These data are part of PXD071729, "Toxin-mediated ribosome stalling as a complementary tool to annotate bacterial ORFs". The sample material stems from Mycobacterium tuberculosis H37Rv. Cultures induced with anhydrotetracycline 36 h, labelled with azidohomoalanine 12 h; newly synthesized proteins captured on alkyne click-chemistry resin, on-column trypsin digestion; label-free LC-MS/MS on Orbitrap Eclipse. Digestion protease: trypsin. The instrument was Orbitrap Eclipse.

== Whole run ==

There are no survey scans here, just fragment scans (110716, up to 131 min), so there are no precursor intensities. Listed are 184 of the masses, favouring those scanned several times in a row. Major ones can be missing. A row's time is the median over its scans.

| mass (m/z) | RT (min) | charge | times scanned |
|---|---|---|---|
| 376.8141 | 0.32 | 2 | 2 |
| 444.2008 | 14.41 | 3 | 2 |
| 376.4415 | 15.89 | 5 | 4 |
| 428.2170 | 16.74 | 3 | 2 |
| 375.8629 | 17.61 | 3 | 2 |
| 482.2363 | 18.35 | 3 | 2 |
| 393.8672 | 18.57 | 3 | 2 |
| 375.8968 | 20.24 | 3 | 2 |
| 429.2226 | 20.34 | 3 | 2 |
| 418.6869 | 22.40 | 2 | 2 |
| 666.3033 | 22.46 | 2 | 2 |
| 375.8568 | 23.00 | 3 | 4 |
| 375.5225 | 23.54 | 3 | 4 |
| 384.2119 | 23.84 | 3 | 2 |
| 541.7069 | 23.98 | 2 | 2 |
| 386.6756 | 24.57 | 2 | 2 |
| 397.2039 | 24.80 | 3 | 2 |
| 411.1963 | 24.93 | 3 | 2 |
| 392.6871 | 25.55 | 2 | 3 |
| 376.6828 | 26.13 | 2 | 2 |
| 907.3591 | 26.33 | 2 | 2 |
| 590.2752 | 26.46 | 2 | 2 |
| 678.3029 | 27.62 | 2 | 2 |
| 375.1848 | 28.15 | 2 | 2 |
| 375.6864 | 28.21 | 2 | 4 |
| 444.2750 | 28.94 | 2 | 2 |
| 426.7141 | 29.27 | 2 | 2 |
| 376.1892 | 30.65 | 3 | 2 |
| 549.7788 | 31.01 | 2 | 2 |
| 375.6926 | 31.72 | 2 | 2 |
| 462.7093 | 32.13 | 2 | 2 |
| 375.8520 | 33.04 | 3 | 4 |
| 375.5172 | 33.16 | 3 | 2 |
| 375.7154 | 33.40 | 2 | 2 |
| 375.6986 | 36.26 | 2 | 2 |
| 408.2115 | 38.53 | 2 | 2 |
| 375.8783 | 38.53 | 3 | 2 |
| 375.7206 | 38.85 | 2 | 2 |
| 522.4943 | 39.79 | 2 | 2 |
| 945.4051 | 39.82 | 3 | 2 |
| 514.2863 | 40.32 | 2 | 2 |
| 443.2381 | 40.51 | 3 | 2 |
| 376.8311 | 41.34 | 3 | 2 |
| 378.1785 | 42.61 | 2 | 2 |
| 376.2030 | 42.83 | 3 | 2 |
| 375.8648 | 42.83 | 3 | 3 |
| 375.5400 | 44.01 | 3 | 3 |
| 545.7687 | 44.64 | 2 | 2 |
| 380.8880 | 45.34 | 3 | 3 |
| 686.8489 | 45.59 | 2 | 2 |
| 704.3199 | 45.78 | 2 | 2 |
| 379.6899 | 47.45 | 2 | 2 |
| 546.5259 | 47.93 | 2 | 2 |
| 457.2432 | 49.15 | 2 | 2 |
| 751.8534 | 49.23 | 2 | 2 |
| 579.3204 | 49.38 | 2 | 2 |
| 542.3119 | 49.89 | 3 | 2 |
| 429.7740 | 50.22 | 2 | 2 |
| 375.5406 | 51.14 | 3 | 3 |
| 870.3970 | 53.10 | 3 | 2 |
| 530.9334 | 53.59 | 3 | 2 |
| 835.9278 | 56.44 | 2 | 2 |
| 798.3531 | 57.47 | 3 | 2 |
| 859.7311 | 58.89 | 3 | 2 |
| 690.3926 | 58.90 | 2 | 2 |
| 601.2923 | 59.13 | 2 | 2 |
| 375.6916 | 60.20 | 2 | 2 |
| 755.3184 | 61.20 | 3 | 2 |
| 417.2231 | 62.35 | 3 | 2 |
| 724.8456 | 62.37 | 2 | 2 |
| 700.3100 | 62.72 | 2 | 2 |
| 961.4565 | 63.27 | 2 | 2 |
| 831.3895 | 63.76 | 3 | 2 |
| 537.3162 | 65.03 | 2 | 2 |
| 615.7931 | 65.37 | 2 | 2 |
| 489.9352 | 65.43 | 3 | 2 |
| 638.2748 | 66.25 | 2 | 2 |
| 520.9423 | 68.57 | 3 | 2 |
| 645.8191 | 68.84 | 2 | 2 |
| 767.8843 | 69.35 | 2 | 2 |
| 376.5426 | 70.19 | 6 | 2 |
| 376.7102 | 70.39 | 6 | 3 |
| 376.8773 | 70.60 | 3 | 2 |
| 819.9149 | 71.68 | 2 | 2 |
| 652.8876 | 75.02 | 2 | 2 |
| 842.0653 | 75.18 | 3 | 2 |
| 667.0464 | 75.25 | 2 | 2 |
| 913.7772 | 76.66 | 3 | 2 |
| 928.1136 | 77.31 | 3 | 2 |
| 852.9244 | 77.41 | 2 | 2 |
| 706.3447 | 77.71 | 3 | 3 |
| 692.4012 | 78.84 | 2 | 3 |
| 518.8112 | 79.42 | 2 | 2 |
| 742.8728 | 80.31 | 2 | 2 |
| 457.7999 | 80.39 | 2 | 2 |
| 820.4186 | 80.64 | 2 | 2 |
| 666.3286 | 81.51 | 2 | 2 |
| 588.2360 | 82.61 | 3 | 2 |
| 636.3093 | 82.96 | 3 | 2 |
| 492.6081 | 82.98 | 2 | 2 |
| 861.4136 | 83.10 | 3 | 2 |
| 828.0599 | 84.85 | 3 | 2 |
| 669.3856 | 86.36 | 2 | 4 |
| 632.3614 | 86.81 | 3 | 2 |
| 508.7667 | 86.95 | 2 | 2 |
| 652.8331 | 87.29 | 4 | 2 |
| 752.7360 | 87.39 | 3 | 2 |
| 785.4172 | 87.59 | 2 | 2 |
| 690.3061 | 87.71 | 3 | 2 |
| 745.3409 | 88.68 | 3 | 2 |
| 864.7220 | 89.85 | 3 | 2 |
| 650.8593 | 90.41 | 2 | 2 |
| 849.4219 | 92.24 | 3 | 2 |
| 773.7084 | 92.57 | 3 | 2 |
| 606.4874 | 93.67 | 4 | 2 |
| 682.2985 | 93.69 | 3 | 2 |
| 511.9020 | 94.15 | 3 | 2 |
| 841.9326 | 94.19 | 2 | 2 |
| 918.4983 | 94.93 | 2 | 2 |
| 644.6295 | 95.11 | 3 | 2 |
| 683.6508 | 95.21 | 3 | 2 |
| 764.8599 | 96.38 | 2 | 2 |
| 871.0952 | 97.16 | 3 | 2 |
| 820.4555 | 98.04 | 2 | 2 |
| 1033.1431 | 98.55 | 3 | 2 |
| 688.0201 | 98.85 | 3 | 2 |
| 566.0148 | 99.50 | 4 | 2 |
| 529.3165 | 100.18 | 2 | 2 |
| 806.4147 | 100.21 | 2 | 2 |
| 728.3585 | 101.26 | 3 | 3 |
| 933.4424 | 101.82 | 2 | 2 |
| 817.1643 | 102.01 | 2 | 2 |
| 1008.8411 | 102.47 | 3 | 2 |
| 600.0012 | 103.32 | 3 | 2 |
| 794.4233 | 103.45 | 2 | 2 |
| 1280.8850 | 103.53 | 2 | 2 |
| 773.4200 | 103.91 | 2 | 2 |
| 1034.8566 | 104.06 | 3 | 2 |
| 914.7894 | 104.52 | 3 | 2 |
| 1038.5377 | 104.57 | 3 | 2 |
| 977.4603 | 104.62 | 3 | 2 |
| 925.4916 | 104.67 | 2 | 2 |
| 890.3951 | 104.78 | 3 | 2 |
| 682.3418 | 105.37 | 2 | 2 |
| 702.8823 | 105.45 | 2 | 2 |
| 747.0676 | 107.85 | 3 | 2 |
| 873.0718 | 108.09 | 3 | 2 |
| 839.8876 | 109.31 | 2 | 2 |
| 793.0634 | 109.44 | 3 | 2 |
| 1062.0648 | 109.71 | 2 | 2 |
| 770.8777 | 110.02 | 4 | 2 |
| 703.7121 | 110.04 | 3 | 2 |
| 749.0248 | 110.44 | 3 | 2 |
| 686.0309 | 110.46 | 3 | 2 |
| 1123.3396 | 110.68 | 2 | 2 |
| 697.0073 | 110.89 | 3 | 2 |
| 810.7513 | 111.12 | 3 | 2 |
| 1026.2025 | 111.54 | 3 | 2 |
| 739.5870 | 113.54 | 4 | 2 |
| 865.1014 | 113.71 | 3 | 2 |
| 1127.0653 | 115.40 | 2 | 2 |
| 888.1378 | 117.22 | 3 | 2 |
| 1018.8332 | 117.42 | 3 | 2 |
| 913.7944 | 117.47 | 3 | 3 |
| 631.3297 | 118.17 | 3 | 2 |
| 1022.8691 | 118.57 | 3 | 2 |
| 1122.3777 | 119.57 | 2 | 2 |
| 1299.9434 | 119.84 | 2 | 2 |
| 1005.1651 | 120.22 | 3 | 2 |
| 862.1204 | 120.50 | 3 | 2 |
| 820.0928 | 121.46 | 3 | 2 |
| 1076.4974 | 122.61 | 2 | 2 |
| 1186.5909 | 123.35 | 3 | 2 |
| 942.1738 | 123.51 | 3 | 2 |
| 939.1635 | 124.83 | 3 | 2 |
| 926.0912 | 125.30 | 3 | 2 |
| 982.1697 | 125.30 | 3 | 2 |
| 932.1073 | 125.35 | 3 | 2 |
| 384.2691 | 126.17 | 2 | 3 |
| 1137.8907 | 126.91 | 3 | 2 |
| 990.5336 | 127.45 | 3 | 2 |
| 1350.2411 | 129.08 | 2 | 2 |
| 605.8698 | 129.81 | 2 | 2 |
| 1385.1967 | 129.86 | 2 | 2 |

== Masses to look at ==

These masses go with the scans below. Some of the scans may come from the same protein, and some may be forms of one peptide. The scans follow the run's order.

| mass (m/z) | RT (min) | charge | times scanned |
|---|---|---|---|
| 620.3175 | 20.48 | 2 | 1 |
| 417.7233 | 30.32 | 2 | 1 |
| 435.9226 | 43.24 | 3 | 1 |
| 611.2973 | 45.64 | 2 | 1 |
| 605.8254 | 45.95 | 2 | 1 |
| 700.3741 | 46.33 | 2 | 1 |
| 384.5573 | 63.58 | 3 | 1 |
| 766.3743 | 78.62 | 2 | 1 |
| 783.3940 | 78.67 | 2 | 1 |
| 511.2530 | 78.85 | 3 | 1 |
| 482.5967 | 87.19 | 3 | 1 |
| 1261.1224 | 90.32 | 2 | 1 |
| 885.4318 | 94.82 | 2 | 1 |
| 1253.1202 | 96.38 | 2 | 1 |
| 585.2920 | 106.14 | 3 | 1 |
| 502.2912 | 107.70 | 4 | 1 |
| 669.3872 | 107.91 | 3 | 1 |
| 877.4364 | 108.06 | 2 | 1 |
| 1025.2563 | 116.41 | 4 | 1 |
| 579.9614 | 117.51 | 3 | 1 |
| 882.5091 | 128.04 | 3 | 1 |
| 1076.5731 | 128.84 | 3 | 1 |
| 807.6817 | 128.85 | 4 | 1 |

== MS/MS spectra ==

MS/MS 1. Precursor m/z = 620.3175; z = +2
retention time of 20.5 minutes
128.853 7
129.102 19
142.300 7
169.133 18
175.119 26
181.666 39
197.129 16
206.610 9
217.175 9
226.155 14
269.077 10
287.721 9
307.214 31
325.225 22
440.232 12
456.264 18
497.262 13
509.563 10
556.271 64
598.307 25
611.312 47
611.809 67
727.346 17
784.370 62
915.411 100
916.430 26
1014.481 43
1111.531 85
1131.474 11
Match: KPVMGETGGAHR (almost certain)
Source protein: Cell division protein FtsZ (ftsZ, P9WN95)
Labelled peaks: internal-PV-CO 169.133; y1+ 175.119; internal-PV 197.129; b2+ 226.155; b3-H2O+ 307.214; b3+ 325.225; y4+ 440.232; b4+ 456.264; y5+ 497.262; y11++ 556.271; y6+ 598.307; precursor-H2O++ 611.312; precursor-NH3++ 611.809; y7+ 727.346; y8+ 784.370; y9+ 915.411; y10+ 1014.481; y11+ 1111.531

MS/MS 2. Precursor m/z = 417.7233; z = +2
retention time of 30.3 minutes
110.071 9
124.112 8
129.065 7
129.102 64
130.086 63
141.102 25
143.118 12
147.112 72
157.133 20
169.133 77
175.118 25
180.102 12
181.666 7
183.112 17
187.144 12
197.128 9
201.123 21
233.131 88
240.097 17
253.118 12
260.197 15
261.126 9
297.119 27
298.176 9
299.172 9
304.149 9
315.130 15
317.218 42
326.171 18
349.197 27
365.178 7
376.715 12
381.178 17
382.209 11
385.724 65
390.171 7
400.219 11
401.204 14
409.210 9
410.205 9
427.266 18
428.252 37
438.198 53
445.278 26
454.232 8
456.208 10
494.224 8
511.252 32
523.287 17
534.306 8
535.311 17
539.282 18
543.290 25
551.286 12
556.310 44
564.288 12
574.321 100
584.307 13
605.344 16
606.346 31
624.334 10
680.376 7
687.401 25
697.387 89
Match: M[+15.9949]IEQGLK (almost certain)
Source protein: Cell division protein FtsZ (ftsZ, P9WN95)
Labelled peaks: y1-H2O+ 129.102; y1-NH3+ 130.086; y1+ 147.112; b2-CH4SO+ 197.128; a2+ 233.131; y2+ 260.197; b2+ 261.126; internal-EQG-H2O 297.119; internal-QGL 299.172; internal-EQG 315.130; y3+ 317.218; b3-CH4SO+ 326.171; precursor-CH4SO++ 385.724; b3+ 390.171; precursor-NH3++ 409.210; y4-H2O+ 427.266; y4-NH3+ 428.252; y4+ 445.278; b4-CH4SO+ 454.232; b5-CH4SO+ 511.252; y5-H2O+ 556.310; y5+ 574.321; b6-CH4SO+ 624.334; y6+ 687.401

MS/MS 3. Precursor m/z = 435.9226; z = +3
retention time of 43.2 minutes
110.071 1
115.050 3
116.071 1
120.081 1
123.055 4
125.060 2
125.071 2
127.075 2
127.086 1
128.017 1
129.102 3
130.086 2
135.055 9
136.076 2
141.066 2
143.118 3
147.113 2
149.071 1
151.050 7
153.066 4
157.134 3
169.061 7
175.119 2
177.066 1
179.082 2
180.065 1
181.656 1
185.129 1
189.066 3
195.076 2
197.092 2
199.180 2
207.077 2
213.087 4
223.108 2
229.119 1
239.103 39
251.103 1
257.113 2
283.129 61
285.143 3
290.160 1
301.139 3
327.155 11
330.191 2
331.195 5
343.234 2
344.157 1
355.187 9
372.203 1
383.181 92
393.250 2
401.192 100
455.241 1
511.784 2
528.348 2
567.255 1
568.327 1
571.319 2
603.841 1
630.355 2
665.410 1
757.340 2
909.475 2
Match: VALLDEHGKPVK (highly likely)
Source protein: Medium/long-chain-fatty-acid--CoA ligase FadD8 (fadD8, O06417)
Labelled peaks: H immonium 110.071; y1-H2O+ 129.102; y1-NH3+ 130.086; a2+ 143.118; y1+ 147.113; y3+ 343.234; y8++ 455.241; y9++ 511.784; y5+ 528.348; y10++ 568.327; b11-H2O++ 571.319; y11++ 603.841; y6+ 665.410; y8+ 909.475

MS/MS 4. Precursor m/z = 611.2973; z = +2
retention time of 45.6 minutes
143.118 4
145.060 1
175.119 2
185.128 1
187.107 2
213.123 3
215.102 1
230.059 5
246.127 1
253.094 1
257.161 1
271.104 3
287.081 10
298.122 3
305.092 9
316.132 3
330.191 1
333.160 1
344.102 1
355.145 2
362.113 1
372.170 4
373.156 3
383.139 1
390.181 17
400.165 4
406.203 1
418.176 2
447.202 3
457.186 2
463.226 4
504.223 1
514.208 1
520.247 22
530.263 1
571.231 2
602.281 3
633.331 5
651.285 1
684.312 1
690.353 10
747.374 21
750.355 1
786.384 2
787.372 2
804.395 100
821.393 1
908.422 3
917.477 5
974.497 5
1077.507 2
Match: DVVSAVQC[+57.0215]TSR (highly likely)
Source protein: Ribonuclease VapC29 (vapC29, P9WF79)
Labelled peaks: y1+ 175.119; a2+ 187.107; b2+ 215.102; y5+ 651.285; y6+ 750.355; y7+ 821.393; y8+ 908.422

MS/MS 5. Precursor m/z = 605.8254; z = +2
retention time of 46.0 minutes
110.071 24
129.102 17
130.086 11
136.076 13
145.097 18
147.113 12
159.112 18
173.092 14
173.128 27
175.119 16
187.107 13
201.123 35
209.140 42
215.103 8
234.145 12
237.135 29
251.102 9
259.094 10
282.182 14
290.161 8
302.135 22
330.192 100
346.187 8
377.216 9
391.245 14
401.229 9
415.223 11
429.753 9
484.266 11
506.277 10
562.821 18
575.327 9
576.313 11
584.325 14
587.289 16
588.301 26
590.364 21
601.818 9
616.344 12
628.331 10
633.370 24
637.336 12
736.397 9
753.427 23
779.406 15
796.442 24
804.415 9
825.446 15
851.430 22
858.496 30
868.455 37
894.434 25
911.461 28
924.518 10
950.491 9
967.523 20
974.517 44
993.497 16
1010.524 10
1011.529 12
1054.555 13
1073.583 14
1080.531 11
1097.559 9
Match: HVAVDLSAEAAK (highly likely)
Source protein: Medium/long-chain-fatty-acid--CoA ligase FadD8 (fadD8, O06417)
Labelled peaks: H immonium 110.071; y1-H2O+ 129.102; y1-NH3+ 130.086; y1+ 147.113; y2-NH3+ 201.123; a2+ 209.140; b2+ 237.135; b3-H2O+ 290.161; y8+ 804.415; y10+ 974.517; b10+ 993.497; y11+ 1073.583

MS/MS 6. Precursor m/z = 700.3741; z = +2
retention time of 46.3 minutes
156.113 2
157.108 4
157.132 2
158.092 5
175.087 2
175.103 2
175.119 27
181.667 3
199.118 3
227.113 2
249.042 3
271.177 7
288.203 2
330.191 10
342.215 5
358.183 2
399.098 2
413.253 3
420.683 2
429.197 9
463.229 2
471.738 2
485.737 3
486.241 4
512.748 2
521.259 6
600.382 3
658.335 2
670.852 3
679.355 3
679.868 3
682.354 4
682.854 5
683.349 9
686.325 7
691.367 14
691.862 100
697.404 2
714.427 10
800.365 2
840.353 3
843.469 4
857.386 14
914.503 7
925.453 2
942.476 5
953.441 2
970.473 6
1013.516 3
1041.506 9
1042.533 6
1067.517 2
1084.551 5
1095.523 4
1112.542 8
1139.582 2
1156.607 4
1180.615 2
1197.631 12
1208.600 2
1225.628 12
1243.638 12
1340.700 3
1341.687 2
Match: RSNQAENGIAALR (almost certain)
Source protein: Cell division protein FtsZ (ftsZ, P9WN95)
Labelled peaks: y1-H2O+ 157.108; y1-NH3+ 158.092; y1+ 175.119; b2-NH3+ 227.113; y2-NH3+ 271.177; y2+ 288.203; a3+ 330.191; y3-NH3+ 342.215; b3+ 358.183; y4-NH3+ 413.253; b8-NH3++ 420.683; b8++ 429.197; b9++ 485.737; b4+ 486.241; b10-NH3++ 512.748; b10++ 521.259; y6+ 600.382; b6+ 686.325; precursor-H2O++ 691.367; precursor-NH3++ 691.862; y7-NH3+ 697.404; y7+ 714.427; b7+ 800.365; b8-NH3+ 840.353; y8+ 843.469; b8+ 857.386; y9+ 914.503; a9+ 942.476; b9-NH3+ 953.441; b9+ 970.473; a10+ 1013.516; b10+ 1041.506; a11+ 1084.551; b11-NH3+ 1095.523; b11+ 1112.542; y11-NH3+ 1139.582; y11+ 1156.607; a12+ 1197.631; b12-NH3+ 1208.600; b12+ 1225.628; y12+ 1243.638

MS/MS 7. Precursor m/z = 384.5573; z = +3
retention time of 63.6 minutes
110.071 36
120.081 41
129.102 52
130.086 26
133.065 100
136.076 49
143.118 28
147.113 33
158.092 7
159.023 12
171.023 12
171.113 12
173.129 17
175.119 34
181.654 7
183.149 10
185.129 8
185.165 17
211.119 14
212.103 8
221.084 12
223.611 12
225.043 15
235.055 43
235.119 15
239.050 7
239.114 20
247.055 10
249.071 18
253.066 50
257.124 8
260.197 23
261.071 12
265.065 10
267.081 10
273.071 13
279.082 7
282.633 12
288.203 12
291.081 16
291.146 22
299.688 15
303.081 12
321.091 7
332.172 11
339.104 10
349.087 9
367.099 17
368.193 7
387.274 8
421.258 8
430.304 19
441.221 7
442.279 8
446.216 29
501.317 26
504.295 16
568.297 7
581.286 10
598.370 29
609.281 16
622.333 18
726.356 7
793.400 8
Match: PPHNYLAVIK (almost certain)
Source protein: Cell division protein FtsZ (ftsZ, P9WN95)
Labelled peaks: H immonium 110.071; y1-H2O+ 129.102; y1-NH3+ 130.086; Y immonium 136.076; y1+ 147.113; b4++ 223.611; y2+ 260.197; b3+ 332.172; y4+ 430.304; b4+ 446.216; a5+ 581.286; b5+ 609.281; b7+ 793.400

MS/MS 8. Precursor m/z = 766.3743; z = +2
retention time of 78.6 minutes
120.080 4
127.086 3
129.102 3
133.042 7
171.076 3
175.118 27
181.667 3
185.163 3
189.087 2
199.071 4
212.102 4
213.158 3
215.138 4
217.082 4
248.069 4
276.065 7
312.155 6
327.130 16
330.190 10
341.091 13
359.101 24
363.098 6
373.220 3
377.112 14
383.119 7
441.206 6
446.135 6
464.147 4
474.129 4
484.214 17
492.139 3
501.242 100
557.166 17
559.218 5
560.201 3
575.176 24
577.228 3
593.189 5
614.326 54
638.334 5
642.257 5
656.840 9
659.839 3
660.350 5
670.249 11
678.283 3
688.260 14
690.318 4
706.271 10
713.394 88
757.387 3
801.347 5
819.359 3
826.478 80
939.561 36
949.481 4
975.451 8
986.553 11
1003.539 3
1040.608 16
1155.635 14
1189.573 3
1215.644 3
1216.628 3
Match: ESC[+57.0215]DTLIVIPNDR (almost certain)
Source protein: Cell division protein FtsZ (ftsZ, P9WN95)
Labelled peaks: C(cam) immonium 133.042; y1+ 175.118; internal-IV-CO 185.163; a2+ 189.087; b2-H2O+ 199.071; internal-PN 212.102; internal-IV 213.158; internal-TL 215.138; b2+ 217.082; internal-SC[+57.0215] 248.069; internal-C[+57.0215]D 276.065; internal-PND 327.130; b3-H2O+ 359.101; internal-SC[+57.0215]D 363.098; b3+ 377.112; a4+ 464.147; b4-H2O+ 474.129; y4-NH3+ 484.214; b4+ 492.139; y4+ 501.242; b5-H2O+ 575.176; b5+ 593.189; y5+ 614.326; b6-H2O+ 688.260; b6+ 706.271; y6+ 713.394; b7-H2O+ 801.347; b7+ 819.359; y7+ 826.478; y8+ 939.561; y9+ 1040.608; y10+ 1155.635

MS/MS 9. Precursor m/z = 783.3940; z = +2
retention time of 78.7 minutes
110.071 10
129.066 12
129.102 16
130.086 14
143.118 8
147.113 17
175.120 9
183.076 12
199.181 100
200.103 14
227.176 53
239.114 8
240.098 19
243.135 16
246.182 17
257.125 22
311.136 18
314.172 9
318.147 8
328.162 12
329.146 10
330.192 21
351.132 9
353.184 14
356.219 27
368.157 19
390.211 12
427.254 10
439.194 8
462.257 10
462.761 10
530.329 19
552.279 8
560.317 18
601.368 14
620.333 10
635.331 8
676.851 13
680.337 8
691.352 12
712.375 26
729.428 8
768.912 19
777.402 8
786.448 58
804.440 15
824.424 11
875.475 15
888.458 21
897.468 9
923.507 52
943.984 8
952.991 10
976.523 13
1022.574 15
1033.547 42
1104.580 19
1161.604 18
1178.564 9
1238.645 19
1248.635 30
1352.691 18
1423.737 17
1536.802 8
Match: GIM[+15.9949]SGAGTALMGIGSAR (almost certain)
Source protein: Cell division protein FtsZ (ftsZ, P9WN95)
Labelled peaks: a2+ 143.118; y1+ 175.120; b3+ 318.147; y4+ 390.211; y6+ 560.317; y7+ 691.352; y8+ 804.440; y9+ 875.475; y10+ 976.523; y11+ 1033.547; y12+ 1104.580; y13+ 1161.604; y14+ 1248.635
Probable second peptide in the scan: LLEAQQQLANSEVHGQAGGGLVK, charge 3, m/z 783.08; its peaks: y1+ 147.113; b2+ 227.176; y2+ 246.182; b3+ 356.219; b4+ 427.254; y6+ 530.329; y7+ 601.368; y8+ 729.428; y9+ 786.448; y10+ 923.507; y11+ 1022.574; y13+ 1238.645; y14+ 1352.691; y15+ 1423.737; y16+ 1536.802

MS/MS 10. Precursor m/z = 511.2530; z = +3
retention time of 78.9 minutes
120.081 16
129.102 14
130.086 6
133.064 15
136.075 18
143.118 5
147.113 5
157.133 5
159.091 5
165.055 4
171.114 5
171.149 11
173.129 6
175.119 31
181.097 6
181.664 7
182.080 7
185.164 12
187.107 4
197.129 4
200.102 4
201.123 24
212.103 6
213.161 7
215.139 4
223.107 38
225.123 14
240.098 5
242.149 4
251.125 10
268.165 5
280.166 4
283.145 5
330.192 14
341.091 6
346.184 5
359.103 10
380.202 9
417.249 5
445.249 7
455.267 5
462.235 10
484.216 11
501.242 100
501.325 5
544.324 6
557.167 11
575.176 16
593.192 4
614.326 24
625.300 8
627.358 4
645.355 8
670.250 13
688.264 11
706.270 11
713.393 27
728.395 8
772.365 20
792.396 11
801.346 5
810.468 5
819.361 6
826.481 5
Same neutral mass as scan 8, in a different charge state and at about the same time. The peaks in common include scan 8's b5+, b6+, b7+, y1+, y4+, y5+, y6+ and y7+.
Match: ESC[+57.0215]DTLIVIPNDR (almost certain)
Source protein: Cell division protein FtsZ (ftsZ, P9WN95)
Labelled peaks: y1+ 175.119; y4++ 251.125; b3-H2O+ 359.103; y4-NH3+ 484.216; y4+ 501.242; b5-H2O+ 575.176; b5+ 593.192; y5+ 614.326; b6-H2O+ 688.264; b6+ 706.270; y6+ 713.393; b7-H2O+ 801.346; b7+ 819.361; y7+ 826.481

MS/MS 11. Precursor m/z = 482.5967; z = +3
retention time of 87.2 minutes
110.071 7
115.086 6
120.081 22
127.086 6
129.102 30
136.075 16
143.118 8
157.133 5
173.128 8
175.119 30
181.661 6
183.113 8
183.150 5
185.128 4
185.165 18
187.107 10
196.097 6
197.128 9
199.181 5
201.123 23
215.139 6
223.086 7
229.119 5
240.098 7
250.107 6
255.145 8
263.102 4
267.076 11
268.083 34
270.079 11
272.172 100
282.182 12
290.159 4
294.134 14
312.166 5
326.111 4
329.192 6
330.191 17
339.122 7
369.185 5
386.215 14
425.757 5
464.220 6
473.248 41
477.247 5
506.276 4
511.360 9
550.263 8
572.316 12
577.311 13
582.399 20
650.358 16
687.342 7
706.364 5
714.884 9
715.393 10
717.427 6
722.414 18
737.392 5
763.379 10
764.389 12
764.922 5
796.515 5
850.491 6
Match: VTVIAAGFDVSGPGR (almost certain)
Source protein: Cell division protein FtsZ (ftsZ, P9WN95)
Labelled peaks: F immonium 120.081; a2+ 173.128; y1+ 175.119; b2-H2O+ 183.113; b2+ 201.123; b3-H2O+ 282.182; y3-NH3+ 312.166; y3+ 329.192; y4-NH3+ 369.185; y4+ 386.215; y5+ 473.248; y6+ 572.316; y7+ 687.342
Probable second peptide in the scan: KAVVIAVGGVYDPR, charge 3, m/z 481.95; its peaks: y2+ 272.172; b5+ 511.360; y4+ 550.263; b6+ 582.399; y7+ 763.379

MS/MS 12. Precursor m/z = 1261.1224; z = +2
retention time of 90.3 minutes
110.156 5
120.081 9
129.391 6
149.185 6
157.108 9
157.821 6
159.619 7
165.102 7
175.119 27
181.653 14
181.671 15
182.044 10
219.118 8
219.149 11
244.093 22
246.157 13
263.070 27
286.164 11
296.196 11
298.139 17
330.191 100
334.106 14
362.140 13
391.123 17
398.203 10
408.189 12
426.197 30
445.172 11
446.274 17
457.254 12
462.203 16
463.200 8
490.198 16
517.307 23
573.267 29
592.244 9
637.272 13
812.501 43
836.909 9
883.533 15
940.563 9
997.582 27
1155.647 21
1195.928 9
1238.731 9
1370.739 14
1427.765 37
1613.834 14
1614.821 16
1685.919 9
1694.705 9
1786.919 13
Match: GADM[+15.9949]VFVTAGEGGGTGTGGAPVVASIAR (almost certain)
Source protein: Cell division protein FtsZ (ftsZ, P9WN95)
Labelled peaks: F immonium 120.081; y1-H2O+ 157.108; y1+ 175.119; b3+ 244.093; y2+ 246.157; internal-PVV 296.196; internal-ADM[+15.9949] 334.106; internal-DM[+15.9949]V 362.140; b4+ 391.123; b5-CH4SO+ 426.197; y4+ 446.274; a5+ 462.203; b5+ 490.198; y5+ 517.307; b6-CH4SO+ 573.267; b6+ 637.272; y8+ 812.501; y9+ 883.533; y10+ 940.563; y11+ 997.582; y13+ 1155.647; y16+ 1370.739; y17+ 1427.765; y19+ 1613.834

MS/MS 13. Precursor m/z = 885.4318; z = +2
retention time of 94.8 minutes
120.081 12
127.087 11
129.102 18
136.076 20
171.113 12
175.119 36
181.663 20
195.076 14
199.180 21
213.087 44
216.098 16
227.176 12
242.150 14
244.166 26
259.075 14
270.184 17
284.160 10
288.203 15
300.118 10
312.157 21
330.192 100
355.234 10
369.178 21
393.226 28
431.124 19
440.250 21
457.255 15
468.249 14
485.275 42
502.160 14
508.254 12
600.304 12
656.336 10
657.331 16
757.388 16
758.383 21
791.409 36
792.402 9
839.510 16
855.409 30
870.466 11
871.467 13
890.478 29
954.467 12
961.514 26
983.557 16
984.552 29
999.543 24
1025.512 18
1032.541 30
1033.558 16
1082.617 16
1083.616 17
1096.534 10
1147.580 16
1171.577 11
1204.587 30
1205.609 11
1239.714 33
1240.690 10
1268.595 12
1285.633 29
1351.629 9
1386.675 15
Match: LLQM[+15.9949]GDAAVSLM[+15.9949]DAFR (almost certain)
Source protein: Cell division protein FtsZ (ftsZ, P9WN95)
Labelled peaks: F immonium 120.081; y1+ 175.119; a2+ 199.180; b2+ 227.176; b3+ 355.234; y3+ 393.226; y4+ 508.254; y7-CH4SO+ 791.409; y7+ 855.409; y8-CH4SO+ 890.478; y8+ 954.467; y9-CH4SO+ 961.514; y9+ 1025.512; y10+ 1096.534; y11-CH4SO+ 1147.580; y12+ 1268.595; y13-CH4SO+ 1351.629
Probable second peptide in the scan: MSPDVGVVLLTGNGPSPK, charge 2, m/z 884.47; its peaks: y2+ 244.166; y5+ 485.275; y7+ 656.336; y8+ 757.388; y9+ 870.466; y10+ 983.557; y11+ 1082.617

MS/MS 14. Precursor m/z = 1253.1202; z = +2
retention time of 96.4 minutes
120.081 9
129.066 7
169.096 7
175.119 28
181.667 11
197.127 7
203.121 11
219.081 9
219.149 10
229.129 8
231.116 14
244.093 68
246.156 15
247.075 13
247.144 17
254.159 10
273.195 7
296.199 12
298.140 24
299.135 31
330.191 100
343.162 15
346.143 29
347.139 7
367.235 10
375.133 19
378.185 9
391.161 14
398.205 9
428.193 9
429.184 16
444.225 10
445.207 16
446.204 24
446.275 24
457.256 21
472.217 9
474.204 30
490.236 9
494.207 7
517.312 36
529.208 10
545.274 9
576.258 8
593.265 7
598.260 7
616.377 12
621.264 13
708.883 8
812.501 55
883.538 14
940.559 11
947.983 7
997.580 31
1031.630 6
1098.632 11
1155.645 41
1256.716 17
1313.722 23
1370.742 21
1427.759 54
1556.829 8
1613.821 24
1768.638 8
Compared with scan 12, this peptide measures about 16.00 Da lighter. Shared peaks include scan 12's y8+, y9+, y10+, y11+, y13+, y16+, y17+ and y19+. Shifted by that mass: scan 12's b5+ to 474.204, b6+ to 621.264.
Match: GADMVFVTAGEGGGTGTGGAPVVASIAR (almost certain)
Source protein: Cell division protein FtsZ (ftsZ, P9WN95)
Labelled peaks: F immonium 120.081; b2+ 129.066; internal-AP 169.096; y1+ 175.119; internal-PV 197.127; internal-MV-CO 203.121; internal-DM-CO 219.081; internal-VF-CO 219.149; y2-NH3+ 229.129; internal-MV 231.116; b3+ 244.093; y2+ 246.156; internal-DM 247.075; internal-VF 247.144; internal-PVV 296.199; internal-DMV 346.143; a4+ 347.139; internal-APVV 367.235; b4+ 375.133; internal-MVF 378.185; a5+ 446.204; y4+ 446.275; b5+ 474.204; y5+ 517.312; y6+ 616.377; b6+ 621.264; y8+ 812.501; y9+ 883.538; y10+ 940.559; y11+ 997.580; y12+ 1098.632; y13+ 1155.645; y14+ 1256.716; y15+ 1313.722; y16+ 1370.742; y17+ 1427.759; y19+ 1613.821

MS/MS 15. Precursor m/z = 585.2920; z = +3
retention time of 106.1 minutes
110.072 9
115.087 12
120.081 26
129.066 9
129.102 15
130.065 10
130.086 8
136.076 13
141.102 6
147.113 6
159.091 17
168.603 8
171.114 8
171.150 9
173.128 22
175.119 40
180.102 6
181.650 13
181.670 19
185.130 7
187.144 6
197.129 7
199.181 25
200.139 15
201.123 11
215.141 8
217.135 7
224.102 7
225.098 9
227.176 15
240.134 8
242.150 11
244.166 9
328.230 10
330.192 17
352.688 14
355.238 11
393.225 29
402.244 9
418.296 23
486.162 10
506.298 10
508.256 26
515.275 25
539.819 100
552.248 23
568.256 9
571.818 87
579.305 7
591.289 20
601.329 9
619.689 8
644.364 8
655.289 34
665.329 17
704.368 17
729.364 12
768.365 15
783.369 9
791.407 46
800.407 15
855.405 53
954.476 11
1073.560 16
Relative to scan 13, the neutral mass is about 15.99 Da lighter. Shared peaks include that scan's b2+, b3+, y1+, y3+, y4+, y7+ and y8+.
Match: LLQMGDAAVSLM[+15.9949]DAFR (almost certain)
Source protein: Cell division protein FtsZ (ftsZ, P9WN95)
Labelled peaks: F immonium 120.081; y1+ 175.119; a2+ 199.181; b2+ 227.176; internal-AAV 242.150; b3+ 355.238; y3+ 393.225; y4+ 508.256; y5-CH4SO+ 591.289; y5+ 655.289; b7+ 729.364; y6+ 768.365; b8-NH3+ 783.369; y7-CH4SO+ 791.407; b8+ 800.407; y7+ 855.405; y8+ 954.476

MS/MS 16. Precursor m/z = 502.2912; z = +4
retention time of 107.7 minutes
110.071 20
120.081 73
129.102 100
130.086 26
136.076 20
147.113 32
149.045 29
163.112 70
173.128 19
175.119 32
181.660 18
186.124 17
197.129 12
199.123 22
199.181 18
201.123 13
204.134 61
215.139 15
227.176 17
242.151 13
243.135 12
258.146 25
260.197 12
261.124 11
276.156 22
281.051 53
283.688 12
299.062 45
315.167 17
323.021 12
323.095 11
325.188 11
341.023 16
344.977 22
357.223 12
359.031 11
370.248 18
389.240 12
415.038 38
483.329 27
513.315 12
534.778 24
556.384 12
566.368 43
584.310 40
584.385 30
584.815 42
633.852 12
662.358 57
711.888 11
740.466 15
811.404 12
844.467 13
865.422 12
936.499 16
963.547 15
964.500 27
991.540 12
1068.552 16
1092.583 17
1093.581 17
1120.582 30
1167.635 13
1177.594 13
Match: KLGALTVGVVTRPFSFEGK (almost certain)
Source protein: Cell division protein FtsZ (ftsZ, P9WN95)
Labelled peaks: F immonium 120.081; y1-H2O+ 129.102; y1-NH3+ 130.086; y1+ 147.113; y2-H2O+ 186.124; y2+ 204.134; internal-LGA 242.151; internal-TVG 258.146; b6-H2O++ 283.688; y3-H2O+ 315.167; internal-VTR 357.223; b4+ 370.248; b5+ 483.329; y9++ 534.778; a6+ 556.384; b6-H2O+ 566.368; y10++ 584.310; b6+ 584.385; y10++ iso1 584.815; y11++ 633.852; y12++ 662.358; y13++ 711.888; b8+ 740.466; y7+ 811.404; y9+ 1068.552; y10+ 1167.635

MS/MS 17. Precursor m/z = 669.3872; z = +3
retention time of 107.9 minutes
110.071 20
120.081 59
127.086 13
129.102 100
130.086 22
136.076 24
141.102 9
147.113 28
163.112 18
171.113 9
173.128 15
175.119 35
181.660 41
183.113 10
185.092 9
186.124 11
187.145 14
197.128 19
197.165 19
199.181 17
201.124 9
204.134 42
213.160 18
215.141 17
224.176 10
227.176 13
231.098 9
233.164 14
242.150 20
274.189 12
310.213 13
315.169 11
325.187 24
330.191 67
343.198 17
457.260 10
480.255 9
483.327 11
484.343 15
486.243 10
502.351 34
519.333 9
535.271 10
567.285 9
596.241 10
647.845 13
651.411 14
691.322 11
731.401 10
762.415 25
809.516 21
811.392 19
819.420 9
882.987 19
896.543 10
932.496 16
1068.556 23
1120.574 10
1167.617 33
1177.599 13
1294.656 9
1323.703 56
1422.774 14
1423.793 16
Same neutral mass as scan 16, at another charge and at about the same time. Recurring here: that scan's b5+, y1+, y2+, y7+, y9+ and y10+.
Match: KLGALTVGVVTRPFSFEGK (almost certain)
Source protein: Cell division protein FtsZ (ftsZ, P9WN95)
Labelled peaks: F immonium 120.081; y1-H2O+ 129.102; y1-NH3+ 130.086; b3-H2O++ 141.102; y1+ 147.113; y2-H2O+ 186.124; y2+ 204.134; b2-H2O+ 224.176; b5-H2O++ 233.164; internal-LGA 242.150; y3-H2O+ 315.169; internal-GALT 343.198; b5+ 483.327; y5+ 567.285; y14++ 762.415; y7+ 811.392; y17++ 882.987; y9+ 1068.556; y10+ 1167.617; y12+ 1323.703; y13+ 1422.774

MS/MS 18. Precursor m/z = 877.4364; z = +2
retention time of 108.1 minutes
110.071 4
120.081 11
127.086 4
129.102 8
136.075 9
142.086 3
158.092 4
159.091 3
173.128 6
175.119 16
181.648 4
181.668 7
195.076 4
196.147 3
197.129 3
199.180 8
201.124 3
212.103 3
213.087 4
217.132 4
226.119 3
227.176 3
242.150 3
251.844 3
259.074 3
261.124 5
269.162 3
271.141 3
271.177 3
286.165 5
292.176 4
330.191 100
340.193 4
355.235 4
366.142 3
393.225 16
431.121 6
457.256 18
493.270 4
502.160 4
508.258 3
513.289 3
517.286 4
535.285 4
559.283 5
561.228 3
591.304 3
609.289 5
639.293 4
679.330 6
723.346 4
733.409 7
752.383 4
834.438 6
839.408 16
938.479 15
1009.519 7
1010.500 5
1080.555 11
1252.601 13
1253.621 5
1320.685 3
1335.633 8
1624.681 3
The same neutral mass as scan 15, in a different charge state, but 2 min later. A modification may sit on another residue here, which would move the fragments between the two sites. Shared peaks include scan 15's b2+, b3+, y1+, y3+ and y4+.
Match: LLQM[+15.9949]GDAAVSLMDAFR (almost certain)
Source protein: Cell division protein FtsZ (ftsZ, P9WN95)
Labelled peaks: F immonium 120.081; y1-NH3+ 158.092; y1+ 175.119; a2+ 199.180; b2+ 227.176; internal-AAV 242.150; b3+ 355.235; y3+ 393.225; y4+ 508.258; y5+ 639.293; y6+ 752.383; y7+ 839.408; y8+ 938.479; y9+ 1009.519; y10+ 1080.555; y12+ 1252.601; y13-CH4SO+ 1335.633

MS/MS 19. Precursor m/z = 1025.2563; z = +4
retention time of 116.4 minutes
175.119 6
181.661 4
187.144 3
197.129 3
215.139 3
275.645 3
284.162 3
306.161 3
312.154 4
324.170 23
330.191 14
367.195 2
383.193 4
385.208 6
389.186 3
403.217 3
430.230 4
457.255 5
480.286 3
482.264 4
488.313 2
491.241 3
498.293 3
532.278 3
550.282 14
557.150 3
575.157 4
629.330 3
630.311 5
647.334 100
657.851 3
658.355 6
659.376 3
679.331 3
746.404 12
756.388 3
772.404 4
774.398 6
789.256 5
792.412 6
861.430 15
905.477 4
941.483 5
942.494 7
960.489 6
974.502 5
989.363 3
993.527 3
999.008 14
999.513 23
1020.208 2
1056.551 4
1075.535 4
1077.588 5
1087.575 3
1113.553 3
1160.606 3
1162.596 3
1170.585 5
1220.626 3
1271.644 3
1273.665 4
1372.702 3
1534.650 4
Match: LTSTLFEPVDAVSVPLHTNGATLSIGGDDDDVDVPPFMR (highly likely)
Source protein: Cell division protein FtsZ (ftsZ, P9WN95)
Labelled peaks: y1+ 175.119; a2+ 187.144; b2-H2O+ 197.129; b2+ 215.139; y4++ 275.645; b3-H2O+ 284.162; y2+ 306.161; internal-PVD 312.154; y5++ 324.170; internal-PVDA 383.193; b4-H2O+ 385.208; b4+ 403.217; internal-PVDAV 482.264; b5-H2O+ 498.293; y4+ 550.282; y5-NH3+ 630.311; y5+ 647.334; y6+ 746.404; b7-H2O+ 774.398; b7+ 792.412; y7+ 861.430; y8-H2O+ 942.494; y8+ 960.489; y9+ 1075.535; b12+ 1273.665; y14+ 1534.650

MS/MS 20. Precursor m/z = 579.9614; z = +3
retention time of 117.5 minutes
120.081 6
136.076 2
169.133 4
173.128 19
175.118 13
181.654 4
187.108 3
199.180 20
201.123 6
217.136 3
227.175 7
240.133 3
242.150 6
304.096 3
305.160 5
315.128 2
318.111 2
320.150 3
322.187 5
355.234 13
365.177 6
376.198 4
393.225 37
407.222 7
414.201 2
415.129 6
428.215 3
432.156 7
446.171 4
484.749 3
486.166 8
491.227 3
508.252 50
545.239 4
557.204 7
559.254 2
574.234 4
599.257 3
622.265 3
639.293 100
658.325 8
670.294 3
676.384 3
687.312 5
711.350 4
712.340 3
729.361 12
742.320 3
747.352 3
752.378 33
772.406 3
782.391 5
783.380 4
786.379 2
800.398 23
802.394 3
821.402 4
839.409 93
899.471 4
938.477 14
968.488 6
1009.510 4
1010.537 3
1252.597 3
Against scan 15, this peptide measures about 15.99 Da lighter. Recurring here: that scan's b2+, b3+, b7+, b8+, y1+, y3+ and y4+. Moved by the same mass: that scan's y5+ to 639.293, y6+ to 752.378, y7+ to 839.409, y8+ to 938.477.
Match: LLQMGDAAVSLMDAFR (almost certain)
Source protein: Cell division protein FtsZ (ftsZ, P9WN95)
Labelled peaks: F immonium 120.081; internal-SL-CO 173.128; y1+ 175.118; internal-VS 187.108; a2+ 199.180; internal-SL 201.123; b2+ 227.175; internal-LQ 242.150; internal-MGD 304.096; y2-NH3+ 305.160; internal-GDAA 315.128; internal-MDA 318.111; y5++ 320.150; y2+ 322.187; b3+ 355.234; y3-NH3+ 376.198; y3+ 393.225; internal-QMGD 432.156; y4-NH3+ 491.227; y4+ 508.252; y5-NH3+ 622.265; y5+ 639.293; b6+ 658.325; b7-H2O+ 711.350; b7-NH3+ 712.340; b7+ 729.361; y14-H2O++ 747.352; y6+ 752.378; a8+ 772.406; b8-H2O+ 782.391; b8+ 800.398; y7-H2O+ 821.402; y7+ 839.409; b9+ 899.471; y8+ 938.477; b10-H2O+ 968.488; y9+ 1009.510; y12+ 1252.597

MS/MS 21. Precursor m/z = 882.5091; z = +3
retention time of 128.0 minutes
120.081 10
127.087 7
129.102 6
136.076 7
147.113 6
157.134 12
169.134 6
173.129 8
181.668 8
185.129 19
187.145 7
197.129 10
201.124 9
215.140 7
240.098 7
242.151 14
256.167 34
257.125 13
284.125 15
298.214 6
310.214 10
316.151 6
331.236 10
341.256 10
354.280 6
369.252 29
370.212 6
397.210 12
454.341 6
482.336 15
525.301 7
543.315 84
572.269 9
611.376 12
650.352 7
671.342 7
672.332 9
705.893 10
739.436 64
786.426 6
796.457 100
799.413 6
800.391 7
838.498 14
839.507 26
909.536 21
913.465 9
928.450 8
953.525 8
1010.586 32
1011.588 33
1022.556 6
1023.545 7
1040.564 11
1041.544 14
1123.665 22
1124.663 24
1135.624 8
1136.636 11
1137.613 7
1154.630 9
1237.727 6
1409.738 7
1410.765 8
Match: ALALLEQVDSLQQILTIGPVPDALK (almost certain)
Source protein: Medium/long-chain-fatty-acid--CoA ligase FadD8 (fadD8, O06417)
Labelled peaks: y1-H2O+ 129.102; y1+ 147.113; a2+ 157.134; internal-PV-CO 169.134; internal-SL-CO 173.129; b2+ 185.129; internal-LT-CO 187.145; internal-PV 197.129; internal-SL 201.124; internal-LT 215.140; internal-LQ 242.151; b3+ 256.167; internal-QQ 257.125; internal-PDA 284.125; internal-LAL 298.214; internal-DSL 316.151; y3+ 331.236; a4+ 341.256; b4+ 369.252; internal-LQQ 370.212; internal-PDAL 397.210; a5+ 454.341; b5+ 482.336; y5-H2O+ 525.301; y5+ 543.315; b6+ 611.376; b7+ 739.436; y8+ 796.457; b8+ 838.498; y9+ 909.536; b9+ 953.525; y10+ 1010.586; y10+ iso1 1011.588; b10-H2O+ 1022.556; b10-NH3+ 1023.545; b10+ 1040.564; y11+ 1123.665; y11+ iso1 1124.663; b11-H2O+ 1135.624; b11-NH3+ 1136.636; b13+ 1409.738

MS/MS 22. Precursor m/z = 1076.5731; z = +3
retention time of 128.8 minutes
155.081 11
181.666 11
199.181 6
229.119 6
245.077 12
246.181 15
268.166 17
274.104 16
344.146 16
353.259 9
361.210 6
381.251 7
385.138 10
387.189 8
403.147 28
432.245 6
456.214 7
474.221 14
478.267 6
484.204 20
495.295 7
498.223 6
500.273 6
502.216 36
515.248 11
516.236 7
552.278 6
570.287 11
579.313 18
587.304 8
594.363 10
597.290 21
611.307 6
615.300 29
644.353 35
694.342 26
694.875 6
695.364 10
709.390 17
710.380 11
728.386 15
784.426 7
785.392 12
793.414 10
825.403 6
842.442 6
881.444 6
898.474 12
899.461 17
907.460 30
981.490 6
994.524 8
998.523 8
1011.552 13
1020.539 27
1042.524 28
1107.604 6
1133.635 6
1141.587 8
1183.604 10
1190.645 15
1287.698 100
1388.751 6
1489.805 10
Match: SADEVLLNGVQGITDLITTPGLINVDFADVK (almost certain)
Source protein: Cell division protein FtsZ (ftsZ, P9WN95)
Labelled peaks: internal-PG 155.081; internal-EV 229.119; internal-DE 245.077; y2+ 246.181; internal-PGL 268.166; b3+ 274.104; internal-DEV 344.146; y3+ 361.210; internal-PGLI 381.251; b4-H2O+ 385.138; internal-GITD 387.189; b4+ 403.147; y4+ 432.245; a5+ 474.221; b5-H2O+ 484.204; internal-PGLIN 495.295; b5+ 502.216; y5+ 579.313; y11-NH3++ 587.304; internal-PGLINV 594.363; b6-H2O+ 597.290; b6+ 615.300; y12++ 644.353; y6+ 694.342; y13++ 694.875; b7-H2O+ 710.380; b7+ 728.386; y7+ 793.414; b8-NH3+ 825.403; b9-H2O+ 881.444; b9+ 899.461; y8+ 907.460; b10-NH3+ 981.490; b10+ 998.523; y9+ 1020.539; y10+ 1133.635; b12+ 1183.604; y11+ 1190.645; y12+ 1287.698; y13+ 1388.751; y14+ 1489.805

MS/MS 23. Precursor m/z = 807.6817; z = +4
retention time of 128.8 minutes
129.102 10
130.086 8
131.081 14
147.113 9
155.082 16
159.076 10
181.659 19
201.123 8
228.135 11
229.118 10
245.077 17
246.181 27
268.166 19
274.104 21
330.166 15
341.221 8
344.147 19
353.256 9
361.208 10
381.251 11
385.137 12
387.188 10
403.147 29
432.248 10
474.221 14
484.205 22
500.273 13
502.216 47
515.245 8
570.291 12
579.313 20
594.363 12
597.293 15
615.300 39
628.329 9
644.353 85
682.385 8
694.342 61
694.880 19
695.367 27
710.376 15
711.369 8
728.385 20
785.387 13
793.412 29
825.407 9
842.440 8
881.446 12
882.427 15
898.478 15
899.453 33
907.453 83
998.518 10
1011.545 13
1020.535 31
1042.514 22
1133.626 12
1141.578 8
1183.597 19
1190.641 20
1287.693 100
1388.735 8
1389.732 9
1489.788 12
Same neutral mass as scan 22, at another charge and at about the same time. The peaks in common include scan 22's y9+, y10+, y11+, y12+, y12++, y13+, y13++ and y14+.
Match: SADEVLLNGVQGITDLITTPGLINVDFADVK (almost certain)
Source protein: Cell division protein FtsZ (ftsZ, P9WN95)
Labelled peaks: y1-H2O+ 129.102; y1-NH3+ 130.086; a2+ 131.081; y1+ 147.113; internal-PG 155.082; b2+ 159.076; internal-EV-CO 201.123; internal-LN 228.135; internal-EV 229.118; internal-DE 245.077; y2+ 246.181; internal-PGL 268.166; b3+ 274.104; internal-ITD 330.166; internal-LLN 341.221; internal-DEV 344.147; y3+ 361.208; internal-PGLI 381.251; b4-H2O+ 385.137; internal-GITD 387.188; b4+ 403.147; y4+ 432.248; a5+ 474.221; b5-H2O+ 484.205; b5+ 502.216; y5+ 579.313; internal-PGLINV 594.363; b6-H2O+ 597.293; b6+ 615.300; y12++ 644.353; y6+ 694.342; y13++ 694.880; b7-H2O+ 710.376; b7+ 728.385; y7+ 793.412; b8-NH3+ 825.407; b8+ 842.440; b9-H2O+ 881.446; b9-NH3+ 882.427; b9+ 899.453; y8+ 907.453; b10+ 998.518; y9+ 1020.535; y10+ 1133.626; b12+ 1183.597; y11+ 1190.641; y12+ 1287.693; y13+ 1388.735; y13+ iso1 1389.732; y14+ 1489.788

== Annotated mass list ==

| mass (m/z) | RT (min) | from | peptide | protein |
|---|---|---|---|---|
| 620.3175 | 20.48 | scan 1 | KPVMGETGGAHR | ftsZ |
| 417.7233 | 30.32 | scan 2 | M[+15.9949]IEQGLK | ftsZ |
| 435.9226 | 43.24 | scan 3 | VALLDEHGKPVK | fadD8 |
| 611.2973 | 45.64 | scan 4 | DVVSAVQC[+57.0215]TSR | vapC29 |
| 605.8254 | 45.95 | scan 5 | HVAVDLSAEAAK | fadD8 |
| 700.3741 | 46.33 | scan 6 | RSNQAENGIAALR | ftsZ |
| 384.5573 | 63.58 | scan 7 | PPHNYLAVIK | ftsZ |
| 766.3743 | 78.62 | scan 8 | ESC[+57.0215]DTLIVIPNDR | ftsZ |
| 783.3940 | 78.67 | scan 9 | GIM[+15.9949]SGAGTALMGIGSAR | ftsZ |
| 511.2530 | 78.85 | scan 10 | ESC[+57.0215]DTLIVIPNDR | ftsZ |
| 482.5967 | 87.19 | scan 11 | VTVIAAGFDVSGPGR | ftsZ |
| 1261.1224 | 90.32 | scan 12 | GADM[+15.9949]VFVTAGEGGGTGTGGAPVVASIAR | ftsZ |
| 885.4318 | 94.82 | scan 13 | LLQM[+15.9949]GDAAVSLM[+15.9949]DAFR | ftsZ |
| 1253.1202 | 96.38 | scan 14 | GADMVFVTAGEGGGTGTGGAPVVASIAR | ftsZ |
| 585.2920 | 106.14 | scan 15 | LLQMGDAAVSLM[+15.9949]DAFR | ftsZ |
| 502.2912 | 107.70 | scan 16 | KLGALTVGVVTRPFSFEGK | ftsZ |
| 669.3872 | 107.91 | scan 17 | KLGALTVGVVTRPFSFEGK | ftsZ |
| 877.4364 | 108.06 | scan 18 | LLQM[+15.9949]GDAAVSLMDAFR | ftsZ |
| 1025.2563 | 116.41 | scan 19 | LTSTLFEPVDAVSVPLHTNGATLSIGGDDDDVDVPPFMR | ftsZ |
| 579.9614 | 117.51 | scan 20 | LLQMGDAAVSLMDAFR | ftsZ |
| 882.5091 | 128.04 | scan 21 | ALALLEQVDSLQQILTIGPVPDALK | fadD8 |
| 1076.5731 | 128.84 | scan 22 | SADEVLLNGVQGITDLITTPGLINVDFADVK | ftsZ |
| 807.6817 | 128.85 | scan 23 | SADEVLLNGVQGITDLITTPGLINVDFADVK | ftsZ |

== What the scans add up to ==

- Scans 1, 2, 6, 7, 8, 9, 10, 11, 12, 13, 14, 15, 16, 17, 18, 19, 20, 22 and 23: 12 peptides of Cell division protein FtsZ (ftsZ, P9WN95). These scans cover residues 3-12, 27-33, 92-138, 140-229, 305-331 and 340-378 of its 379 residues.
- Scans 3, 5 and 21: 3 peptides of Medium/long-chain-fatty-acid--CoA ligase FadD8 (fadD8, O06417). These scans cover residues 161-197 and 390-401 of its 571 residues.